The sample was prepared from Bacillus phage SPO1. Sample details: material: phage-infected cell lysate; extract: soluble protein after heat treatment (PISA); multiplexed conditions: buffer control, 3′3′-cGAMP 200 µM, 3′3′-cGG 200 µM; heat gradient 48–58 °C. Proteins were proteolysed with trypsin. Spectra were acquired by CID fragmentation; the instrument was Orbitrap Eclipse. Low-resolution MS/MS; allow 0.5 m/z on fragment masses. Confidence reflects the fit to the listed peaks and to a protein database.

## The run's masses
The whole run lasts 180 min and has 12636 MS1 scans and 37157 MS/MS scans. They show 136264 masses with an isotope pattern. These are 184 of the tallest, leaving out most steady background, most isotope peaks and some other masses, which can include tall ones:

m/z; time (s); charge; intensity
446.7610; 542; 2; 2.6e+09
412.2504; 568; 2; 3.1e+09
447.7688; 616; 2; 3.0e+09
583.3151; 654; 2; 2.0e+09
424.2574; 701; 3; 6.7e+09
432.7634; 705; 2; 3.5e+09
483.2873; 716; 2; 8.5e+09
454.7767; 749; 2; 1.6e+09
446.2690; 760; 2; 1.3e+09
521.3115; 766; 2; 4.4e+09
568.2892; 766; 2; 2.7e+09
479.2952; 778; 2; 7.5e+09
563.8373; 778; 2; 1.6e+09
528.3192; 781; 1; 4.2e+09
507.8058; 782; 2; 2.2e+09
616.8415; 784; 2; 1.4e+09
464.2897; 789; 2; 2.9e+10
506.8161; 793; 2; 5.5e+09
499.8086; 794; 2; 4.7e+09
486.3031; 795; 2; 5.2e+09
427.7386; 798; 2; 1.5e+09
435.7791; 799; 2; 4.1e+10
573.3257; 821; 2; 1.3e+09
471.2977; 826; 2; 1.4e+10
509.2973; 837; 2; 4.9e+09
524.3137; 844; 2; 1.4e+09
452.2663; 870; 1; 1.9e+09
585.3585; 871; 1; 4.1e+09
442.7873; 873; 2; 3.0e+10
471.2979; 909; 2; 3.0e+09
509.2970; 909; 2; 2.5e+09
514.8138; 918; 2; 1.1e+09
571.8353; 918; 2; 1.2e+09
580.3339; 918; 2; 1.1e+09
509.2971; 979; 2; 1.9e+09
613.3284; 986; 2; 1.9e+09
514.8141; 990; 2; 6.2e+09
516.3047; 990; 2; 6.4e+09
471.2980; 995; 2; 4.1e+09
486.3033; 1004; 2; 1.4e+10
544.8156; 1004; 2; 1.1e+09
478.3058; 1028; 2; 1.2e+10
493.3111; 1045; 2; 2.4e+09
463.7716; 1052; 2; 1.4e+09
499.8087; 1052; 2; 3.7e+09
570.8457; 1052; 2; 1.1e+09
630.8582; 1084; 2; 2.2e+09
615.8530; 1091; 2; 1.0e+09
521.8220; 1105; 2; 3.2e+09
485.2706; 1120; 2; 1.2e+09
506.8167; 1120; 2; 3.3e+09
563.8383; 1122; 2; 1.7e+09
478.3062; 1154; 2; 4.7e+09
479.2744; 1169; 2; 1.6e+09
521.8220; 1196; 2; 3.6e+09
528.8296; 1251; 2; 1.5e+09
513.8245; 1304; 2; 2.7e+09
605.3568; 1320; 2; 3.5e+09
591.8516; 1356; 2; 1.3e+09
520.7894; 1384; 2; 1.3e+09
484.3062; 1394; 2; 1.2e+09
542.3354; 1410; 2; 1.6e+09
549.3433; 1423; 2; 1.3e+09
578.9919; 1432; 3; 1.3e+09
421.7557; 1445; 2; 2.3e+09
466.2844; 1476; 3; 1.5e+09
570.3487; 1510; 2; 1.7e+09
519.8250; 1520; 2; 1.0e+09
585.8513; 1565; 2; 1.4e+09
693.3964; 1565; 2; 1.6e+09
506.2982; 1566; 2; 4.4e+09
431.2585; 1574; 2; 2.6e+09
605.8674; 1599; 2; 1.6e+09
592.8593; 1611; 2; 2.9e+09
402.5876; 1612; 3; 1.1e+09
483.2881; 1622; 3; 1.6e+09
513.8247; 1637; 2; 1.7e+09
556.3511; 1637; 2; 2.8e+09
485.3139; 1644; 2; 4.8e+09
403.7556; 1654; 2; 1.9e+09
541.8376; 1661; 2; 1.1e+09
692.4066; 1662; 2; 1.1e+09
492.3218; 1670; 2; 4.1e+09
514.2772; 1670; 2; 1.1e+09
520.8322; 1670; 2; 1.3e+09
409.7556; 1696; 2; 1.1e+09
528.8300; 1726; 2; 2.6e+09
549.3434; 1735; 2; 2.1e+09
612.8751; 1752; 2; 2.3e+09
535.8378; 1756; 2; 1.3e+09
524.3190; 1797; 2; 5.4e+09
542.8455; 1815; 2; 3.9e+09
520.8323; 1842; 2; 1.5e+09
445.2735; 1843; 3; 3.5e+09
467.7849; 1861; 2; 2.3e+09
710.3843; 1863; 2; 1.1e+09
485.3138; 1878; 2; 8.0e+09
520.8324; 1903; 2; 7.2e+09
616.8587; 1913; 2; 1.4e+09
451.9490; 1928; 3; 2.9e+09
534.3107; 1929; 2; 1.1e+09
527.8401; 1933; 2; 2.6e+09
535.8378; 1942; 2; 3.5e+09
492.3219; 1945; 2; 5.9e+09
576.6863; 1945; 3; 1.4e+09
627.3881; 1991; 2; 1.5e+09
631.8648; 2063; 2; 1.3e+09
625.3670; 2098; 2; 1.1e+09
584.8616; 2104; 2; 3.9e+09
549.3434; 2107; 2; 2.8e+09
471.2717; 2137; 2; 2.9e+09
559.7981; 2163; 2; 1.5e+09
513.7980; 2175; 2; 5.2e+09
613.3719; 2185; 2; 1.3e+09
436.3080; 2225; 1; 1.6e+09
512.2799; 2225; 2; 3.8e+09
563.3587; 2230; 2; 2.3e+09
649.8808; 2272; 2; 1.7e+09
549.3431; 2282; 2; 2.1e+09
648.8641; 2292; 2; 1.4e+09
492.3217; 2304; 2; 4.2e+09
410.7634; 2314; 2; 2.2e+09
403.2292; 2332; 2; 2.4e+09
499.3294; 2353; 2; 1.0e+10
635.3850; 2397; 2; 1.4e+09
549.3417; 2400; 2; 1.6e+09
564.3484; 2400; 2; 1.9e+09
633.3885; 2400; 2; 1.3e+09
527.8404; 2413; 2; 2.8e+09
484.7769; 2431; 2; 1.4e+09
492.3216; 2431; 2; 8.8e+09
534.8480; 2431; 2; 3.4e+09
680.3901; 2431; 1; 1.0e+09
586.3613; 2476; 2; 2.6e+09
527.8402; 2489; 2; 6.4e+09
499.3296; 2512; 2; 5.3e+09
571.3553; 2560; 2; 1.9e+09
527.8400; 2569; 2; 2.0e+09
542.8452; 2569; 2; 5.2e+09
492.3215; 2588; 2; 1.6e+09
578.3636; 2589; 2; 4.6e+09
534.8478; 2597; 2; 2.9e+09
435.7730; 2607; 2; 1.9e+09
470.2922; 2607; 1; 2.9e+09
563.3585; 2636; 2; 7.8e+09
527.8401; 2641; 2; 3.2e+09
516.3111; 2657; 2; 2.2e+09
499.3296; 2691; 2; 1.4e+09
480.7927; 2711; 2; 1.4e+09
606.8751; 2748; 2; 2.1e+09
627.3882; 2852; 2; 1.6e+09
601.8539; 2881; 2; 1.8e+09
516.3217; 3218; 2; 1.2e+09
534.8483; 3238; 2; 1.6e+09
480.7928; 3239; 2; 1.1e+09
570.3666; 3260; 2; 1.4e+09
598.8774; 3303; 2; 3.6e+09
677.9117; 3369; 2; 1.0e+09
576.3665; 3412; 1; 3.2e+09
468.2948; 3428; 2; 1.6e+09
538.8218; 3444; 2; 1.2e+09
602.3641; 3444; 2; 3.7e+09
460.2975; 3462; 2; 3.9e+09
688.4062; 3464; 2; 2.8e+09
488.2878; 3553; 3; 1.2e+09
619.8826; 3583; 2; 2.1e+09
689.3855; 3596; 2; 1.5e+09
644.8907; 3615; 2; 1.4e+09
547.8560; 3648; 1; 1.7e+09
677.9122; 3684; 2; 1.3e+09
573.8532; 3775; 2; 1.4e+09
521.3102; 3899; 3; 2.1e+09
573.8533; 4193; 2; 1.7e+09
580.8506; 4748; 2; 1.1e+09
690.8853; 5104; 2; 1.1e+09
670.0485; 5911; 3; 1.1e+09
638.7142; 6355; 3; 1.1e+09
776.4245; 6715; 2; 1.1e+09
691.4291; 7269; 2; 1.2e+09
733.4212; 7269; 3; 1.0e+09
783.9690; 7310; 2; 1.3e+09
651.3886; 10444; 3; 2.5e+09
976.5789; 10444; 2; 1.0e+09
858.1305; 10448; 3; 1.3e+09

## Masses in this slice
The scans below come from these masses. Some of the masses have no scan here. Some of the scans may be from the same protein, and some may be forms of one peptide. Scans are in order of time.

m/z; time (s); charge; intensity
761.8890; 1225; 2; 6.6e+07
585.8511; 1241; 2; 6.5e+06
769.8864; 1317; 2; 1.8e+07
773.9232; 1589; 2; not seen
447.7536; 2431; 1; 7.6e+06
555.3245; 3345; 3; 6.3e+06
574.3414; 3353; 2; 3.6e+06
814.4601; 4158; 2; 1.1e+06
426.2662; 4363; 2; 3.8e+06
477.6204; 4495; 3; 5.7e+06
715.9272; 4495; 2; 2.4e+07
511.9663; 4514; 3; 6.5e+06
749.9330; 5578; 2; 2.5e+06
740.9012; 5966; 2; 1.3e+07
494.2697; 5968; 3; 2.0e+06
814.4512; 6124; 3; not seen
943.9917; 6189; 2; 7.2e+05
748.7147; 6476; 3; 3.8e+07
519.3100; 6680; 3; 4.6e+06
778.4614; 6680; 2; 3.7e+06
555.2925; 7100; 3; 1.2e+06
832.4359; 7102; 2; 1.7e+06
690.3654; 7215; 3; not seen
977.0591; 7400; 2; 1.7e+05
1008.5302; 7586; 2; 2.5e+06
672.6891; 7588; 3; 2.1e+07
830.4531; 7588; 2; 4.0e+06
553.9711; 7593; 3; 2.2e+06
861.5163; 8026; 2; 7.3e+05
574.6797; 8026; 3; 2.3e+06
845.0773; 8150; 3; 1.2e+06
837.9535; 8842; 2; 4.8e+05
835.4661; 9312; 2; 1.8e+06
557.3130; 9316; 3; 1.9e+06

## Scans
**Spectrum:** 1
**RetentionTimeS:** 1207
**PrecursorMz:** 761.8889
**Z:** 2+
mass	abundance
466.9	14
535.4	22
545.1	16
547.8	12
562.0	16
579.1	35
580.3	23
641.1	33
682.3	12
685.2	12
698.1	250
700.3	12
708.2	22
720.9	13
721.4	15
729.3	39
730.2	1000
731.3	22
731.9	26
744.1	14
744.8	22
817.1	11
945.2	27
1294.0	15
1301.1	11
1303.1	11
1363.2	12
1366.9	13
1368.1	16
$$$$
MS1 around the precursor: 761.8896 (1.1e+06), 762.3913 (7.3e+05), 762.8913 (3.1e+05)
Peptide: [TMTpro]-M[Oxidation]M[Oxidation]TEDQK[TMTpro] 25%
Ion assignments: nothing assigned

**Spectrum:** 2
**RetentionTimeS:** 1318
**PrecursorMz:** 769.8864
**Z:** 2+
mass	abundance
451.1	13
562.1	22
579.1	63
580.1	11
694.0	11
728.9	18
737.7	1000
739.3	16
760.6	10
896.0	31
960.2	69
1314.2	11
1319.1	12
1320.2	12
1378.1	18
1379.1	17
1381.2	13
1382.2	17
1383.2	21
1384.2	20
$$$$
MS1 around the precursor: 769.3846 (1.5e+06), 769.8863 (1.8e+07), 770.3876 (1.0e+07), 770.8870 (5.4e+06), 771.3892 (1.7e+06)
Peptide: [TMTpro]-M[Dioxidation]M[Oxidation]TEDQK[TMTpro] 40%
Ion assignments:
m/z 451.1: y1
m/z 562.1: y2-NH3
m/z 579.1: y2
m/z 580.1: y2 M+1
m/z 960.2: b5

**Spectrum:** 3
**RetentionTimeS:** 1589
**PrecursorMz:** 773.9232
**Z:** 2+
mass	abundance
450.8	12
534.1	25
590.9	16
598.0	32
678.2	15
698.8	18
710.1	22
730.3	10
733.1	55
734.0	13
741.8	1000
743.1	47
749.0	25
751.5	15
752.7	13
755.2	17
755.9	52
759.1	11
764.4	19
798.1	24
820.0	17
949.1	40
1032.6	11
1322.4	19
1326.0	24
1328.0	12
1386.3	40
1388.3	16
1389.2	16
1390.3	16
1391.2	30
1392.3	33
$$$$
Peptide: [TMTpro]-TNASAAEM[Oxidation]K[TMTpro] 45%
Ion assignments:
m/z 598.0: y2
m/z 710.1: y3-NH3
m/z 749.0: b5
m/z 798.1: y4
m/z 949.1: b7

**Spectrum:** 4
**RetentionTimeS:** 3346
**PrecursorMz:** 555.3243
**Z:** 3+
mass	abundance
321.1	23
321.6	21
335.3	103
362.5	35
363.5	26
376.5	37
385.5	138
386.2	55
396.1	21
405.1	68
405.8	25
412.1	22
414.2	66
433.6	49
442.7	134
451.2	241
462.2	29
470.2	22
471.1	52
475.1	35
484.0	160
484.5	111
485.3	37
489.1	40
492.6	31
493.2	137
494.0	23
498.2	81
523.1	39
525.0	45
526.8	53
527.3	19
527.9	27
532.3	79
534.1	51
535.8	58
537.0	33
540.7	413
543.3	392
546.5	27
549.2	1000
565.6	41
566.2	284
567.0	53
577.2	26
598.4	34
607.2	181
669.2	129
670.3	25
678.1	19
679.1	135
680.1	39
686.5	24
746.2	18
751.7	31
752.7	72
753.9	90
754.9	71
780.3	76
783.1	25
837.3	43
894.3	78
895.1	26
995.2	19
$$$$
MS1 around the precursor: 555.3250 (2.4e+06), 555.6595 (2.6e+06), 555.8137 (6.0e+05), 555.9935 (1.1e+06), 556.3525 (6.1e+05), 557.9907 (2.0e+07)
Peptide: [TMTpro]-GLGHTGGTIDK[TMTpro] 99%
Ion assignments:
m/z 335.3: b4^2
m/z 385.5: b5^2
m/z 414.2: b6^2
m/z 442.7: b7^2
m/z 451.2: y1
m/z 475.1: b2
m/z 484.0: b8-H2O^2
m/z 493.2: b8^2
m/z 498.2: y7^2
m/z 540.7: b9-H2O^2
m/z 566.2: y2
m/z 567.0: y2 M+1
m/z 607.2: b10^2
m/z 669.2: b4
m/z 670.3: b4 M+1
m/z 679.1: y3
m/z 680.1: y3 M+1
m/z 780.3: y4
m/z 837.3: y5
m/z 894.3: y6
m/z 895.1: y6 M+1

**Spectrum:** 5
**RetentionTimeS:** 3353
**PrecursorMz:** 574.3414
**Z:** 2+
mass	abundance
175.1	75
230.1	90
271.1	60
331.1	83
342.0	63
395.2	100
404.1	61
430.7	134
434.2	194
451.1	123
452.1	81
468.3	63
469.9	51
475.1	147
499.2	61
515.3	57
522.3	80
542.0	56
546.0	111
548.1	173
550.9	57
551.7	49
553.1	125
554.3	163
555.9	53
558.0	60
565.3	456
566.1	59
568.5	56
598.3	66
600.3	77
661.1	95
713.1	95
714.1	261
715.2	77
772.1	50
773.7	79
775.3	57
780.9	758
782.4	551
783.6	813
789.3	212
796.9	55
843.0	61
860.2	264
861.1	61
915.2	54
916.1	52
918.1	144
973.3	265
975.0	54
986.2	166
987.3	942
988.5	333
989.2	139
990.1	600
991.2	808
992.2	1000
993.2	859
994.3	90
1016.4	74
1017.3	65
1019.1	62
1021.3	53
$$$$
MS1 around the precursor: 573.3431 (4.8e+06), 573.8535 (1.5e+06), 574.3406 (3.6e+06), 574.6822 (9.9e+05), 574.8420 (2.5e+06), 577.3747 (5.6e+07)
Peptide: [TMTpro]-ENLQALR 90%
Ion assignments:
m/z 342.0: y3-NH3
m/z 434.2: b1
m/z 548.1: b2
m/z 565.3: p-H2O^2
m/z 600.3: y5
m/z 661.1: b3
m/z 714.1: y6
m/z 715.2: y6 M+1
m/z 772.1: b4-NH3
m/z 789.3: b4
m/z 860.2: b5
m/z 861.1: b5 M+1
m/z 973.3: b6

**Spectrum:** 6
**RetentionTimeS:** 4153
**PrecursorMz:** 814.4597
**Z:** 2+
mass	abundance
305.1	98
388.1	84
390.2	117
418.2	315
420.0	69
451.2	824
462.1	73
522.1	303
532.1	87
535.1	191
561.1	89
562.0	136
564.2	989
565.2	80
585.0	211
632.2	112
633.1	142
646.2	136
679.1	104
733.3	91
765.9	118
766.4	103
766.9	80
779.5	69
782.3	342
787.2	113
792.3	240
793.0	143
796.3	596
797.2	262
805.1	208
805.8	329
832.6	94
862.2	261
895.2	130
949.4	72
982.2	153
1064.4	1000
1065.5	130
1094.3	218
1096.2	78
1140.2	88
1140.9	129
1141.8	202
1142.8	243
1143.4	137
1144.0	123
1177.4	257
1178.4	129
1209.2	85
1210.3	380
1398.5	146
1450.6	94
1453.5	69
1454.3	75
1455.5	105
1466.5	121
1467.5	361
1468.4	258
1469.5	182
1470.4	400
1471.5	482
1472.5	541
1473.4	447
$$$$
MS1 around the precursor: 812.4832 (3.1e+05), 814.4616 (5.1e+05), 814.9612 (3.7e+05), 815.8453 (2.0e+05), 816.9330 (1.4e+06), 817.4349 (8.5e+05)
Peptide: [TMTpro]-INNSESDLK[TMTpro] 99%
Ion assignments:
m/z 390.2: a1
m/z 418.2: b1
m/z 451.2: y1
m/z 532.1: b2
m/z 564.2: y2
m/z 565.2: y2 M+1
m/z 646.2: b3
m/z 679.1: y3
m/z 733.3: b4
m/z 766.4: y4
m/z 805.8: p-H2O^2
m/z 862.2: b5
m/z 949.4: b6
m/z 1064.4: b7
m/z 1065.5: b7 M+1
m/z 1096.2: y7
m/z 1177.4: b8
m/z 1178.4: b8 M+1
m/z 1210.3: y8

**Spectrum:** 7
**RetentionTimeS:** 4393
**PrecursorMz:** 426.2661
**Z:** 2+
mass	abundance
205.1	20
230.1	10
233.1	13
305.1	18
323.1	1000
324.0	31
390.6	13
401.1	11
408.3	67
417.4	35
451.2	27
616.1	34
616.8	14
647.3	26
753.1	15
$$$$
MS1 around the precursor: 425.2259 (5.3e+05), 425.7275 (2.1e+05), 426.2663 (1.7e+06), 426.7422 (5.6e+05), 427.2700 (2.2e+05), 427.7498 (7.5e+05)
Peptide: unassigned

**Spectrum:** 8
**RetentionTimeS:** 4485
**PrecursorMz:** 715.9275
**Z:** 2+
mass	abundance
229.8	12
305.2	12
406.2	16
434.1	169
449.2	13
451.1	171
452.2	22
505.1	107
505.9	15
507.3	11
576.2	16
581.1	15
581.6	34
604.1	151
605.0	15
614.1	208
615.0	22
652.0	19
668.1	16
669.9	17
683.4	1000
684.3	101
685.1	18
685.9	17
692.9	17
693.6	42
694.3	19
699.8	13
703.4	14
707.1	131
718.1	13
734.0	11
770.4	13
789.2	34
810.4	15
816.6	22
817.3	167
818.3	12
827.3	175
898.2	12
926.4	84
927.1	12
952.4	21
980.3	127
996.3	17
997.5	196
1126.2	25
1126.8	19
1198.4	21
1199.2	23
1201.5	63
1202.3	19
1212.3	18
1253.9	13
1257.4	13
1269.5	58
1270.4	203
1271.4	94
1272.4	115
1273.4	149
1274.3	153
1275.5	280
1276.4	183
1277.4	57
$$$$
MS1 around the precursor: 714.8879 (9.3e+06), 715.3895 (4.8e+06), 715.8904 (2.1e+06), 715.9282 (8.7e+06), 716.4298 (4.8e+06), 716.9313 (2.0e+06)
Peptide: [TMTpro]-EAVNVYK[TMTpro] 98%
Ion assignments:
m/z 434.1: b1
m/z 451.1: y1
m/z 452.2: y1 M+1
m/z 505.1: b2
m/z 604.1: b3
m/z 605.0: b3 M+1
m/z 614.1: y2
m/z 615.0: y2 M+1
m/z 817.3: b5
m/z 818.3: b5 M+1
m/z 827.3: y4
m/z 926.4: y5
m/z 952.4: a6
m/z 980.3: b6
m/z 997.5: y6

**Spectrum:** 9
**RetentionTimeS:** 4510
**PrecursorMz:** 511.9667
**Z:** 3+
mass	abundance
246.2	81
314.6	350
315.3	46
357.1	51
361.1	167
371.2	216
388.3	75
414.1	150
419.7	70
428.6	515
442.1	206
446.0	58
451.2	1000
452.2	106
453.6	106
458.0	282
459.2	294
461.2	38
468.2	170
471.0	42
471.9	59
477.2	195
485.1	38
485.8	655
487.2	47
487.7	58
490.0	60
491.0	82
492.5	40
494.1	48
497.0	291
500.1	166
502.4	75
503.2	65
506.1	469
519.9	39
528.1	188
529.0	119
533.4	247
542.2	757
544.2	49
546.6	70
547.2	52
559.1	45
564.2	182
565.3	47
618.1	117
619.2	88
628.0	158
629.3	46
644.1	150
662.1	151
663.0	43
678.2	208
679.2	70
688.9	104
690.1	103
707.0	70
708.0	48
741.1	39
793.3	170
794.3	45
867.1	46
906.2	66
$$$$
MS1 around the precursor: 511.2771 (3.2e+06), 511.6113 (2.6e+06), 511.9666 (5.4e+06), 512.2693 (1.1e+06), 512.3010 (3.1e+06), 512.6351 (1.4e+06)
Peptide: [TMTpro]-HGEGPTSLK[TMTpro] 70%
Ion assignments:
m/z 314.6: b3^2
m/z 414.1: a1
m/z 442.1: b1 or b6^2
m/z 451.2: y1
m/z 452.2: y1 M+1
m/z 453.6: y6^2
m/z 485.8: b7^2
m/z 506.1: p-H2O^3
m/z 533.4: b8-H2O^2
m/z 542.2: b8^2
m/z 546.6: y8^2
m/z 564.2: y2
m/z 565.3: y2 M+1
m/z 628.0: b3

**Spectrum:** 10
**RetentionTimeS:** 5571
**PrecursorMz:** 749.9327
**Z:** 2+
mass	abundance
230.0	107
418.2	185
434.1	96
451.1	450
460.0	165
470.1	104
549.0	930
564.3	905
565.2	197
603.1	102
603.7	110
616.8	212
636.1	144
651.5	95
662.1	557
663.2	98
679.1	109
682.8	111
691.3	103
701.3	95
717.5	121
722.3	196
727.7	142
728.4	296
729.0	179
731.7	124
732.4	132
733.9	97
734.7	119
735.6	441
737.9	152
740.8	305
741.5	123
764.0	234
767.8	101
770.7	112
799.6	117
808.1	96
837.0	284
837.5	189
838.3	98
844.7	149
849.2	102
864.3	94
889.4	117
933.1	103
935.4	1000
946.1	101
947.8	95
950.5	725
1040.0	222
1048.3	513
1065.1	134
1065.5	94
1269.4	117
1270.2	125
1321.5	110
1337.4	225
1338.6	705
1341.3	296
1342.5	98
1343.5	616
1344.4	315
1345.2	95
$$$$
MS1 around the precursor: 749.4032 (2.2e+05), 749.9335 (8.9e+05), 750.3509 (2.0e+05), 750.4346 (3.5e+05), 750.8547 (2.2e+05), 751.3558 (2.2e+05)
Peptide: [TMTpro]-EDITGDLK[TMTpro] 65%
Ion assignments:
m/z 434.1: b1
m/z 451.1: y1
m/z 549.0: b2
m/z 564.3: y2
m/z 565.2: y2 M+1
m/z 662.1: b3
m/z 663.2: b3 M+1
m/z 679.1: y3
m/z 740.8: p-H2O^2
m/z 837.5: y5
m/z 838.3: y5 M+1
m/z 935.4: b6
m/z 950.5: y6
m/z 1048.3: b7
m/z 1065.5: y7

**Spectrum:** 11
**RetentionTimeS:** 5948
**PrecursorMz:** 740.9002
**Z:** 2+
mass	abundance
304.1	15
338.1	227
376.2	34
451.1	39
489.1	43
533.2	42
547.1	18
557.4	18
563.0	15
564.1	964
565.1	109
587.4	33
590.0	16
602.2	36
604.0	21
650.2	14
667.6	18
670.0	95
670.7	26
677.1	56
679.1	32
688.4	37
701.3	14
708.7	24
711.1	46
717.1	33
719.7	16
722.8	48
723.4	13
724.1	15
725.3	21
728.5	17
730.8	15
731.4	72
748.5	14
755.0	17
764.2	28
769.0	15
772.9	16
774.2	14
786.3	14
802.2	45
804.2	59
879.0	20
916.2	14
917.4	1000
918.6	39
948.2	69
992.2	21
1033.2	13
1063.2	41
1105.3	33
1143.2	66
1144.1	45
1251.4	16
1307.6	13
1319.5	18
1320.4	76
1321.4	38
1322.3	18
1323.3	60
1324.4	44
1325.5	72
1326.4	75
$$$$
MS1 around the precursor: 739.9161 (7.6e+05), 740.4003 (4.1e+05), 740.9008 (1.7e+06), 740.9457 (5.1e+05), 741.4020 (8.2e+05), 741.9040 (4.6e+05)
Peptide: [TMTpro]-ALLEADPEYR 99%
Ion assignments:
m/z 338.1: y2
m/z 376.2: b1
m/z 489.1: b2
m/z 564.1: y4
m/z 565.1: y4 M+1
m/z 602.2: b3
m/z 679.1: y5
m/z 731.4: b4
m/z 802.2: b5
m/z 917.4: b6
m/z 1105.3: y9

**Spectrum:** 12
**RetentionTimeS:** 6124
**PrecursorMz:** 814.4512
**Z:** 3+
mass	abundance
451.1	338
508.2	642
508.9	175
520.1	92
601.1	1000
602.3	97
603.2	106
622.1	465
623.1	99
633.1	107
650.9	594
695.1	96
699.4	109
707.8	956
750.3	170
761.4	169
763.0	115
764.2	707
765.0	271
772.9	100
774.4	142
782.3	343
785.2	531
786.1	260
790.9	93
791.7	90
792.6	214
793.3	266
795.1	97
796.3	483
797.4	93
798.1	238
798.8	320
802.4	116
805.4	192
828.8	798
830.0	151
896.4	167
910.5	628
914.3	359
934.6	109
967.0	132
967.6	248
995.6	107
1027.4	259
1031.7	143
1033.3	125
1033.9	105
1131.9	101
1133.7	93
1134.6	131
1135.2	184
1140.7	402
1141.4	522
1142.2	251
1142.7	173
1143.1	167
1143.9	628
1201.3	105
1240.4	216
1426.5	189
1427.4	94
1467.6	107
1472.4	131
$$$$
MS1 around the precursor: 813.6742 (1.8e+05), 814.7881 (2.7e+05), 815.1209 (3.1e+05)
Peptide: [TMTpro]-K[TMTpro]YDADVNLEYNGK[TMTpro] 99%
Ion assignments:
m/z 451.1: y1
m/z 508.2: y2
m/z 601.1: b5^2
m/z 622.1: y3
m/z 623.1: y3 M+1
m/z 650.9: b6^2
m/z 707.8: b7^2
m/z 764.2: b8^2
m/z 785.2: y4
m/z 786.1: y4 M+1
m/z 828.8: b9^2
m/z 910.5: b10^2
m/z 914.3: y5
m/z 967.6: b11^2
m/z 1027.4: y6
m/z 1141.4: y7
m/z 1142.2: y7 M+1
m/z 1201.3: b5
m/z 1240.4: y8
m/z 1426.5: y10
m/z 1427.4: y10 M+1

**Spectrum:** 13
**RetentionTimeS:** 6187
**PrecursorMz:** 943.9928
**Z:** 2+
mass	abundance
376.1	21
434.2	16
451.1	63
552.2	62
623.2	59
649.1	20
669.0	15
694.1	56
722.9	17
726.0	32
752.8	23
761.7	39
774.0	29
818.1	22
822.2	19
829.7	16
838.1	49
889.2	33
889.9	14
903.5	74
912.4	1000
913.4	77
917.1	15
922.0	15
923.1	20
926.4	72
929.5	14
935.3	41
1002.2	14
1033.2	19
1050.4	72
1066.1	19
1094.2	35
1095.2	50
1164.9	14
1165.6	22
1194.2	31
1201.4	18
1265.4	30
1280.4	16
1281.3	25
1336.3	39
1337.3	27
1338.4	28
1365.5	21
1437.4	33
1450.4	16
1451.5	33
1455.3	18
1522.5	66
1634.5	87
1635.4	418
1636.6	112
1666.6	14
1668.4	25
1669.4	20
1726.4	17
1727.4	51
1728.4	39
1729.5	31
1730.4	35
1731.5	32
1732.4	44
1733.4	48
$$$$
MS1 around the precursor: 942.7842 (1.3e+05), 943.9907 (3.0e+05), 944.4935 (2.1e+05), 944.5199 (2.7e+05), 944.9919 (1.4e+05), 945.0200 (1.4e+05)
Peptide: [TMTpro]-ESQSSTGIGEGIAIPH 35%
Ion assignments:
m/z 1634.5: b14

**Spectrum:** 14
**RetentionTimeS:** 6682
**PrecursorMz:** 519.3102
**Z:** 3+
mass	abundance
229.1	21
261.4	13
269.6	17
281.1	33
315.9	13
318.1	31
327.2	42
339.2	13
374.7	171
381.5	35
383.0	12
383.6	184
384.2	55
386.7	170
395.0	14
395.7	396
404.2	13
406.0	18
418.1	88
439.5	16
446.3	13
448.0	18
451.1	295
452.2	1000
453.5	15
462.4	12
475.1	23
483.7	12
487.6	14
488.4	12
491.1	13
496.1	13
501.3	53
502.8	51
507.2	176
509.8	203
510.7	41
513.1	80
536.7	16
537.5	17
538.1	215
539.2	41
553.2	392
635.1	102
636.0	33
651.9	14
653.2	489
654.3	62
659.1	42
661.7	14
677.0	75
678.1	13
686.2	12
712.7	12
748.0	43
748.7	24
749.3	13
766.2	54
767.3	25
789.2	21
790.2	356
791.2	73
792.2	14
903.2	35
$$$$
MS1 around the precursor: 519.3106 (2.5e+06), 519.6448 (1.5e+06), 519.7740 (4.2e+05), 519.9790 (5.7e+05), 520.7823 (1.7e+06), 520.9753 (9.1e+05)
Peptide: [TMTpro]-VADSIIDSK[TMTpro] 99%
Ion assignments:
m/z 374.7: y4-H2O^2
m/z 383.6: y4^2
m/z 386.7: b5-H2O^2
m/z 395.7: b5^2
m/z 451.1: y1
m/z 452.2: b6^2
m/z 475.1: b2
m/z 509.8: b7^2
m/z 513.1: p-H2O^3
m/z 538.1: y2
m/z 539.2: y2 M+1
m/z 553.2: b8^2
m/z 653.2: y3
m/z 654.3: y3 M+1
m/z 659.1: b4-H2O
m/z 766.2: y4
m/z 767.3: y4 M+1
m/z 790.2: b5
m/z 791.2: b5 M+1
m/z 903.2: b6

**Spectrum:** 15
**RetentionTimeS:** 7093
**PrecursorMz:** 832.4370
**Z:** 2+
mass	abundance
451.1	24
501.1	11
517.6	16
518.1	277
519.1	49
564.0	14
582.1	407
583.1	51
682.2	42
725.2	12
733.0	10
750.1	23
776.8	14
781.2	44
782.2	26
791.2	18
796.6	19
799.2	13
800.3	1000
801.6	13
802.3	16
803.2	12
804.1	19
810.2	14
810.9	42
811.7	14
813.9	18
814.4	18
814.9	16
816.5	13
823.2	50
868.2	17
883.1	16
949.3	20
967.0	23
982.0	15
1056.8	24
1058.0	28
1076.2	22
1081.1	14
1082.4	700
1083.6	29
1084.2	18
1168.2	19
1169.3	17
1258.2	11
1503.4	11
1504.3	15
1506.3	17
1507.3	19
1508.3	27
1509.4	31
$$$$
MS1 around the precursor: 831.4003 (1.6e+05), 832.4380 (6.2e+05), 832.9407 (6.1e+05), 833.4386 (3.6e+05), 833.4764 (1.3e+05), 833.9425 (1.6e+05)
Peptide: [TMTpro]-TLYVSVDPYM[Oxidation]R 99%
Ion assignments:
m/z 582.1: y4
m/z 583.1: y4 M+1
m/z 682.2: b3
m/z 781.2: b4
m/z 782.2: b4 M+1
m/z 823.2: p-H2O^2
m/z 1082.4: b7
m/z 1083.6: b7 M+1

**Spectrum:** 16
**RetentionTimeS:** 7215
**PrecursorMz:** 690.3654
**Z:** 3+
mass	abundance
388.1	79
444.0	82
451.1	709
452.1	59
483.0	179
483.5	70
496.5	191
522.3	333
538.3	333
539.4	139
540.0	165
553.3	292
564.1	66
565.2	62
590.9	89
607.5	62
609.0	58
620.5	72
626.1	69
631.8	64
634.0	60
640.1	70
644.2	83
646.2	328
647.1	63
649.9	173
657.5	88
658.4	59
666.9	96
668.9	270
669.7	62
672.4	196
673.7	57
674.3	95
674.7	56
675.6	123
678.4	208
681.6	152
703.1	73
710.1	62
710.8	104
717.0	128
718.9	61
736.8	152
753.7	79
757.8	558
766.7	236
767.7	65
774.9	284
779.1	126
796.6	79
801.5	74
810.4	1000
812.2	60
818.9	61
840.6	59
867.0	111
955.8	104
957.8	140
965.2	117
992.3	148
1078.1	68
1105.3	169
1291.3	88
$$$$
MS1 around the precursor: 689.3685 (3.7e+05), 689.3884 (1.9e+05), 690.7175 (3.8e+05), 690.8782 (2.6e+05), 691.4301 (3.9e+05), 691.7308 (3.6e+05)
Peptide: no peptide assigned

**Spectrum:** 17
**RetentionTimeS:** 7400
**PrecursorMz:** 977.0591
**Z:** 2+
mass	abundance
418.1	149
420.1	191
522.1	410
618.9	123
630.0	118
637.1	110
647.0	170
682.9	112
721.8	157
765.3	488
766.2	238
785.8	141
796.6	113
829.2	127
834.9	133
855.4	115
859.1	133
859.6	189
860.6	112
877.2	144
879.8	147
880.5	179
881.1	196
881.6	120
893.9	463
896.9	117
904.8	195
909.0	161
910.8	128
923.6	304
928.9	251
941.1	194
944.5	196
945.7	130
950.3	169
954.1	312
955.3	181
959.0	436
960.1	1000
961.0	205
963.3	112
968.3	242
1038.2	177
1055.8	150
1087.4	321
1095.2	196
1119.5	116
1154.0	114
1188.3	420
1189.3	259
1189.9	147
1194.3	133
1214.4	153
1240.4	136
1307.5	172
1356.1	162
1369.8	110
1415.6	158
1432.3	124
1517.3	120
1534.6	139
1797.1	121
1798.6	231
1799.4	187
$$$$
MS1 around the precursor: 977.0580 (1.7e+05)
Peptide: [TMTpro]-DQVIVTIDGADAK[TMTpro] 99%
Ion assignments:
m/z 420.1: b1
m/z 522.1: y2
m/z 637.1: y3
m/z 647.0: b3
m/z 765.3: y5
m/z 766.2: y5 M+1
m/z 859.6: b5
m/z 860.6: b5 M+1
m/z 880.5: y6
m/z 968.3: p-H2O^2
m/z 1188.3: b8
m/z 1189.3: b8 M+1

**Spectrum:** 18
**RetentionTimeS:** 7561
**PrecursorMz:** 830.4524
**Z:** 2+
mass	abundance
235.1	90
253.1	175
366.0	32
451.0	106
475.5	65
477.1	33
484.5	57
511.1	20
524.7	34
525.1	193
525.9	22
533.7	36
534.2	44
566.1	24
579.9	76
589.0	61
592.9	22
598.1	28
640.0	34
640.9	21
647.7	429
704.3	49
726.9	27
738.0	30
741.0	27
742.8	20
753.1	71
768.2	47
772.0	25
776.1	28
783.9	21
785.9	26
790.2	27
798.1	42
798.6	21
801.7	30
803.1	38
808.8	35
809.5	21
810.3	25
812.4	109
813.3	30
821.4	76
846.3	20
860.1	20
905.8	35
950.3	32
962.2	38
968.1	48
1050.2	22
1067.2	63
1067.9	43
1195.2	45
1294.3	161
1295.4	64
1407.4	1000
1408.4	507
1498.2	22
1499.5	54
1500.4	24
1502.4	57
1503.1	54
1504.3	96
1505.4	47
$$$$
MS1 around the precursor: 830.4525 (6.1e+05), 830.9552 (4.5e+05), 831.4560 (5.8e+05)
Peptide: [TMTpro]-GDYLGGTVQVIPH 99%
Ion assignments:
m/z 253.1: y2
m/z 366.0: y3
m/z 477.1: b2
m/z 592.9: y5
m/z 640.0: b3
m/z 753.1: b4
m/z 776.1: y7-NH3
m/z 950.3: b7-H2O
m/z 968.1: b7
m/z 1067.2: b8
m/z 1195.2: b9
m/z 1294.3: b10
m/z 1295.4: b10 M+1
m/z 1407.4: b11
m/z 1408.4: b11 M+1

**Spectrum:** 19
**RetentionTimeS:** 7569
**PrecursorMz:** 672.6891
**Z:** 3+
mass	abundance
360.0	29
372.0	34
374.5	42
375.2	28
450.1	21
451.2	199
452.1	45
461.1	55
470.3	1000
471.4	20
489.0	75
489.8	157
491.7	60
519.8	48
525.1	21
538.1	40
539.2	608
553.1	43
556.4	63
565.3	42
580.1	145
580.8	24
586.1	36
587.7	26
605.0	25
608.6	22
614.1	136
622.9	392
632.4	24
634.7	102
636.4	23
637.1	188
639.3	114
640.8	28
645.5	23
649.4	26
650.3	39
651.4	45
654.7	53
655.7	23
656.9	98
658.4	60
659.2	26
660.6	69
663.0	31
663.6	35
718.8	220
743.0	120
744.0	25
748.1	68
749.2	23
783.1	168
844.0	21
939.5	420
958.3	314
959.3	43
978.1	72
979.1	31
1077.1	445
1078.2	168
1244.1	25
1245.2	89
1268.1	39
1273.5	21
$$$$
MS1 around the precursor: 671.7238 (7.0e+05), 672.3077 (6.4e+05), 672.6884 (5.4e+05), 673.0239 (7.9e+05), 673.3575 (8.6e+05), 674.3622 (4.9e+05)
Peptide: [TMTpro]-DWDQEVPVYEK[TMTpro] 99%
Ion assignments:
m/z 451.2: y1
m/z 452.1: y1 M+1
m/z 470.3: y5^2
m/z 489.8: b5^2
m/z 519.8: y6^2
m/z 539.2: b6^2
m/z 580.1: y2
m/z 587.7: b7^2
m/z 637.1: b8^2
m/z 639.3: y8-H2O^2
m/z 718.8: b9^2
m/z 743.0: y3
m/z 744.0: y3 M+1
m/z 783.1: b10^2
m/z 939.5: y5
m/z 978.1: b5
m/z 979.1: b5 M+1
m/z 1077.1: b6
m/z 1078.2: b6 M+1
m/z 1273.5: b8

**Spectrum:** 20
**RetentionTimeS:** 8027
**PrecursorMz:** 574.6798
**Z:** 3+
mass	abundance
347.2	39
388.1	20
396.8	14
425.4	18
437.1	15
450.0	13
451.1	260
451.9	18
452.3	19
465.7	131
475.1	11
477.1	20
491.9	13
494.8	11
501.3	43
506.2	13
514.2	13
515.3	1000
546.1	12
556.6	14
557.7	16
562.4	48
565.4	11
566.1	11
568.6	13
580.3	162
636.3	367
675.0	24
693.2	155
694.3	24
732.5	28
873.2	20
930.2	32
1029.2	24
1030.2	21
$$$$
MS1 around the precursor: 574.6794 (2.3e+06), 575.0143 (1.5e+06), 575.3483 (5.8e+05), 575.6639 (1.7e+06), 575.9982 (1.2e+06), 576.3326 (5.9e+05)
Peptide: [TMTpro]-TAPGLEGVLEK[TMTpro] 99%
Ion assignments:
m/z 347.2: y3^2
m/z 451.1: y1
m/z 465.7: b7^2
m/z 477.1: b2
m/z 515.3: b8^2
m/z 580.3: y2
m/z 636.3: b10^2
m/z 693.2: y3
m/z 694.3: y3 M+1
m/z 930.2: b7
m/z 1029.2: b8

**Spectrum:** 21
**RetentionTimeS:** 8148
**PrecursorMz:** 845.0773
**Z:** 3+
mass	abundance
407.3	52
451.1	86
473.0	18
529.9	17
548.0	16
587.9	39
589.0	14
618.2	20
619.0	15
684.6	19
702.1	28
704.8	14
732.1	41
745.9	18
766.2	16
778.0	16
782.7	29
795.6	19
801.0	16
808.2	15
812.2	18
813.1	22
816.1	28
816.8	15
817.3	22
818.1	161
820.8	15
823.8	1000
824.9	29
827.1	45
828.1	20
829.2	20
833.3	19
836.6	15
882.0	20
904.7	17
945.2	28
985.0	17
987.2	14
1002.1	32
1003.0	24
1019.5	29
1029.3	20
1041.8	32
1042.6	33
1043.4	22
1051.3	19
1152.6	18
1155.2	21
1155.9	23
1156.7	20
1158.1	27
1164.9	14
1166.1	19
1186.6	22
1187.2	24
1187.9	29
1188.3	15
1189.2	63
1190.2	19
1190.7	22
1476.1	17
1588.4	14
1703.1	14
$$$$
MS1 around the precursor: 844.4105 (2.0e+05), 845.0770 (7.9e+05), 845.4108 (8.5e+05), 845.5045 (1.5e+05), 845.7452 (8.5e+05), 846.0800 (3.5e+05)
Peptide: [TMTpro]-FEEEYYM[Oxidation]YLDQNHK[TMTpro] 90%
Ion assignments:
m/z 451.1: y1
m/z 587.9: y2
m/z 589.0: y2 M+1
m/z 702.1: y3
m/z 813.1: y4-NH3
m/z 945.2: y5
m/z 1002.1: b5
m/z 1003.0: b5 M+1

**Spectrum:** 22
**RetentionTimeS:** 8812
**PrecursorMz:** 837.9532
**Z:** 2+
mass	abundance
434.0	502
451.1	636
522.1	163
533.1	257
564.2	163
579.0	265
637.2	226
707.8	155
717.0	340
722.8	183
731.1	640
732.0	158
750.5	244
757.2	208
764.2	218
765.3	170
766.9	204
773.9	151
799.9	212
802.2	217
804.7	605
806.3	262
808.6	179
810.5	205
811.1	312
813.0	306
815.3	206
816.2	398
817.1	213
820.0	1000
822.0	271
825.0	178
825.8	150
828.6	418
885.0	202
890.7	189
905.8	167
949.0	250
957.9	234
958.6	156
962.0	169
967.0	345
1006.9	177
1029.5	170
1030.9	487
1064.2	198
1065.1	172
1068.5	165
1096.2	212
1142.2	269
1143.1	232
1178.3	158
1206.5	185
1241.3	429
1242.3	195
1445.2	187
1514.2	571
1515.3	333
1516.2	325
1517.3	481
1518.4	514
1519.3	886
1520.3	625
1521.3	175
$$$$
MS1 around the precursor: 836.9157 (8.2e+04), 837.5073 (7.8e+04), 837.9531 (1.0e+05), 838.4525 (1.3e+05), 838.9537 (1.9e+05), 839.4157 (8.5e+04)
Peptide: [TMTpro]-EVLASYEQYLR 98%
Ion assignments:
m/z 434.0: b1
m/z 451.1: y3
m/z 533.1: b2
m/z 579.0: y4
m/z 717.0: b4
m/z 828.6: p-H2O^2
m/z 1096.2: b7
m/z 1142.2: y9
m/z 1143.1: y9 M+1
m/z 1206.5: b8-H2O
m/z 1241.3: y10
m/z 1242.3: y10 M+1

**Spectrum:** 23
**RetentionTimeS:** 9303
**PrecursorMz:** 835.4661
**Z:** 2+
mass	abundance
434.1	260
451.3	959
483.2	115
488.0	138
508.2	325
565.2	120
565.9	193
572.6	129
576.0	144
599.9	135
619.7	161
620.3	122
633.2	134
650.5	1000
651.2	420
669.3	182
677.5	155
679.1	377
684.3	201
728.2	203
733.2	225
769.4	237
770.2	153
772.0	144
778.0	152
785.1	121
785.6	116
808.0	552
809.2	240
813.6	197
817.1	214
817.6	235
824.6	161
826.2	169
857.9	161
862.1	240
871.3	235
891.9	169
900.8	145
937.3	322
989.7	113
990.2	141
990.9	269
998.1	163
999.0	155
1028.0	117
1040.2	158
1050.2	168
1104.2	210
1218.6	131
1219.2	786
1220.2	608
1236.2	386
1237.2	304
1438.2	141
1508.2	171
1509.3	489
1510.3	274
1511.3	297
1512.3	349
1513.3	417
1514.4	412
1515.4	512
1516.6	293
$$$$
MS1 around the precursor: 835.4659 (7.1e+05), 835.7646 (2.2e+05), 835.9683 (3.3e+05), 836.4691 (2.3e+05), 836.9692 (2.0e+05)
Peptide: [TMTpro]-EWLEELDK[TMTpro] 99%
Ion assignments:
m/z 434.1: b1
m/z 451.3: y1
m/z 565.9: y2
m/z 620.3: b2
m/z 679.1: y3
m/z 733.2: b3
m/z 808.0: y4
m/z 809.2: y4 M+1
m/z 826.2: p-H2O^2
m/z 862.1: b4
m/z 937.3: y5
m/z 1050.2: y6
m/z 1104.2: b6
m/z 1219.2: b7
m/z 1220.2: b7 M+1
m/z 1236.2: y7
m/z 1237.2: y7 M+1

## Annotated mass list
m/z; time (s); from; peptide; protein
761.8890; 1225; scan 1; [TMTpro]-M[Oxidation]M[Oxidation]TEDQK[TMTpro] (only a guess); Inhibitor of histone-like protein HU (O48400), if the peptide is right
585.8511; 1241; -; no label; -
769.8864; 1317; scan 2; [TMTpro]-M[Dioxidation]M[Oxidation]TEDQK[TMTpro] (only a guess); Inhibitor of histone-like protein HU (O48400), if the peptide is right
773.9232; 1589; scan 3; [TMTpro]-TNASAAEM[Oxidation]K[TMTpro] (only a guess); -
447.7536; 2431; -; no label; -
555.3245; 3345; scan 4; [TMTpro]-GLGHTGGTIDK[TMTpro]; -
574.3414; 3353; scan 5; [TMTpro]-ENLQALR; -
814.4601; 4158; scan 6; [TMTpro]-INNSESDLK[TMTpro]; -
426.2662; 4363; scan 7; no label; -
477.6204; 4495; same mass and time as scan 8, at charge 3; [TMTpro]-EAVNVYK[TMTpro]; -
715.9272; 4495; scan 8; [TMTpro]-EAVNVYK[TMTpro]; -
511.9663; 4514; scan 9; [TMTpro]-HGEGPTSLK[TMTpro] (uncertain); -
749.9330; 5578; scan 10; [TMTpro]-EDITGDLK[TMTpro] (uncertain); Inhibitor of histone-like protein HU (O48400), if the peptide is right
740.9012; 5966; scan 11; [TMTpro]-ALLEADPEYR; -
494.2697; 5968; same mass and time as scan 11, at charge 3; [TMTpro]-ALLEADPEYR; -
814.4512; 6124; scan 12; [TMTpro]-K[TMTpro]YDADVNLEYNGK[TMTpro]; -
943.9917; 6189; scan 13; [TMTpro]-ESQSSTGIGEGIAIPH (only a guess); -
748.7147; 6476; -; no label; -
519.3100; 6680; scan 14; [TMTpro]-VADSIIDSK[TMTpro]; -
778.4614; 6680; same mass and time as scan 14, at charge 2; [TMTpro]-VADSIIDSK[TMTpro]; -
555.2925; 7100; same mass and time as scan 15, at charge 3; [TMTpro]-TLYVSVDPYM[Oxidation]R; -
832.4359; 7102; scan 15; [TMTpro]-TLYVSVDPYM[Oxidation]R; -
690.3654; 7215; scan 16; no label; -
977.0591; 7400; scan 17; [TMTpro]-DQVIVTIDGADAK[TMTpro]; -
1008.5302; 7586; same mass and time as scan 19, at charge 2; [TMTpro]-DWDQEVPVYEK[TMTpro]; -
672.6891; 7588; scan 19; [TMTpro]-DWDQEVPVYEK[TMTpro]; -
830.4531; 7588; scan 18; [TMTpro]-GDYLGGTVQVIPH; -
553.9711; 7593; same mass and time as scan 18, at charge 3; [TMTpro]-GDYLGGTVQVIPH; -
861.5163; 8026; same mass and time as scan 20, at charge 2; [TMTpro]-TAPGLEGVLEK[TMTpro]; -
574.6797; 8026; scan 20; [TMTpro]-TAPGLEGVLEK[TMTpro]; -
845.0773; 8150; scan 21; [TMTpro]-FEEEYYM[Oxidation]YLDQNHK[TMTpro]; -
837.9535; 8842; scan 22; [TMTpro]-EVLASYEQYLR; -
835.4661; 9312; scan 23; [TMTpro]-EWLEELDK[TMTpro]; -
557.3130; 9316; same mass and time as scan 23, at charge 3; [TMTpro]-EWLEELDK[TMTpro]; -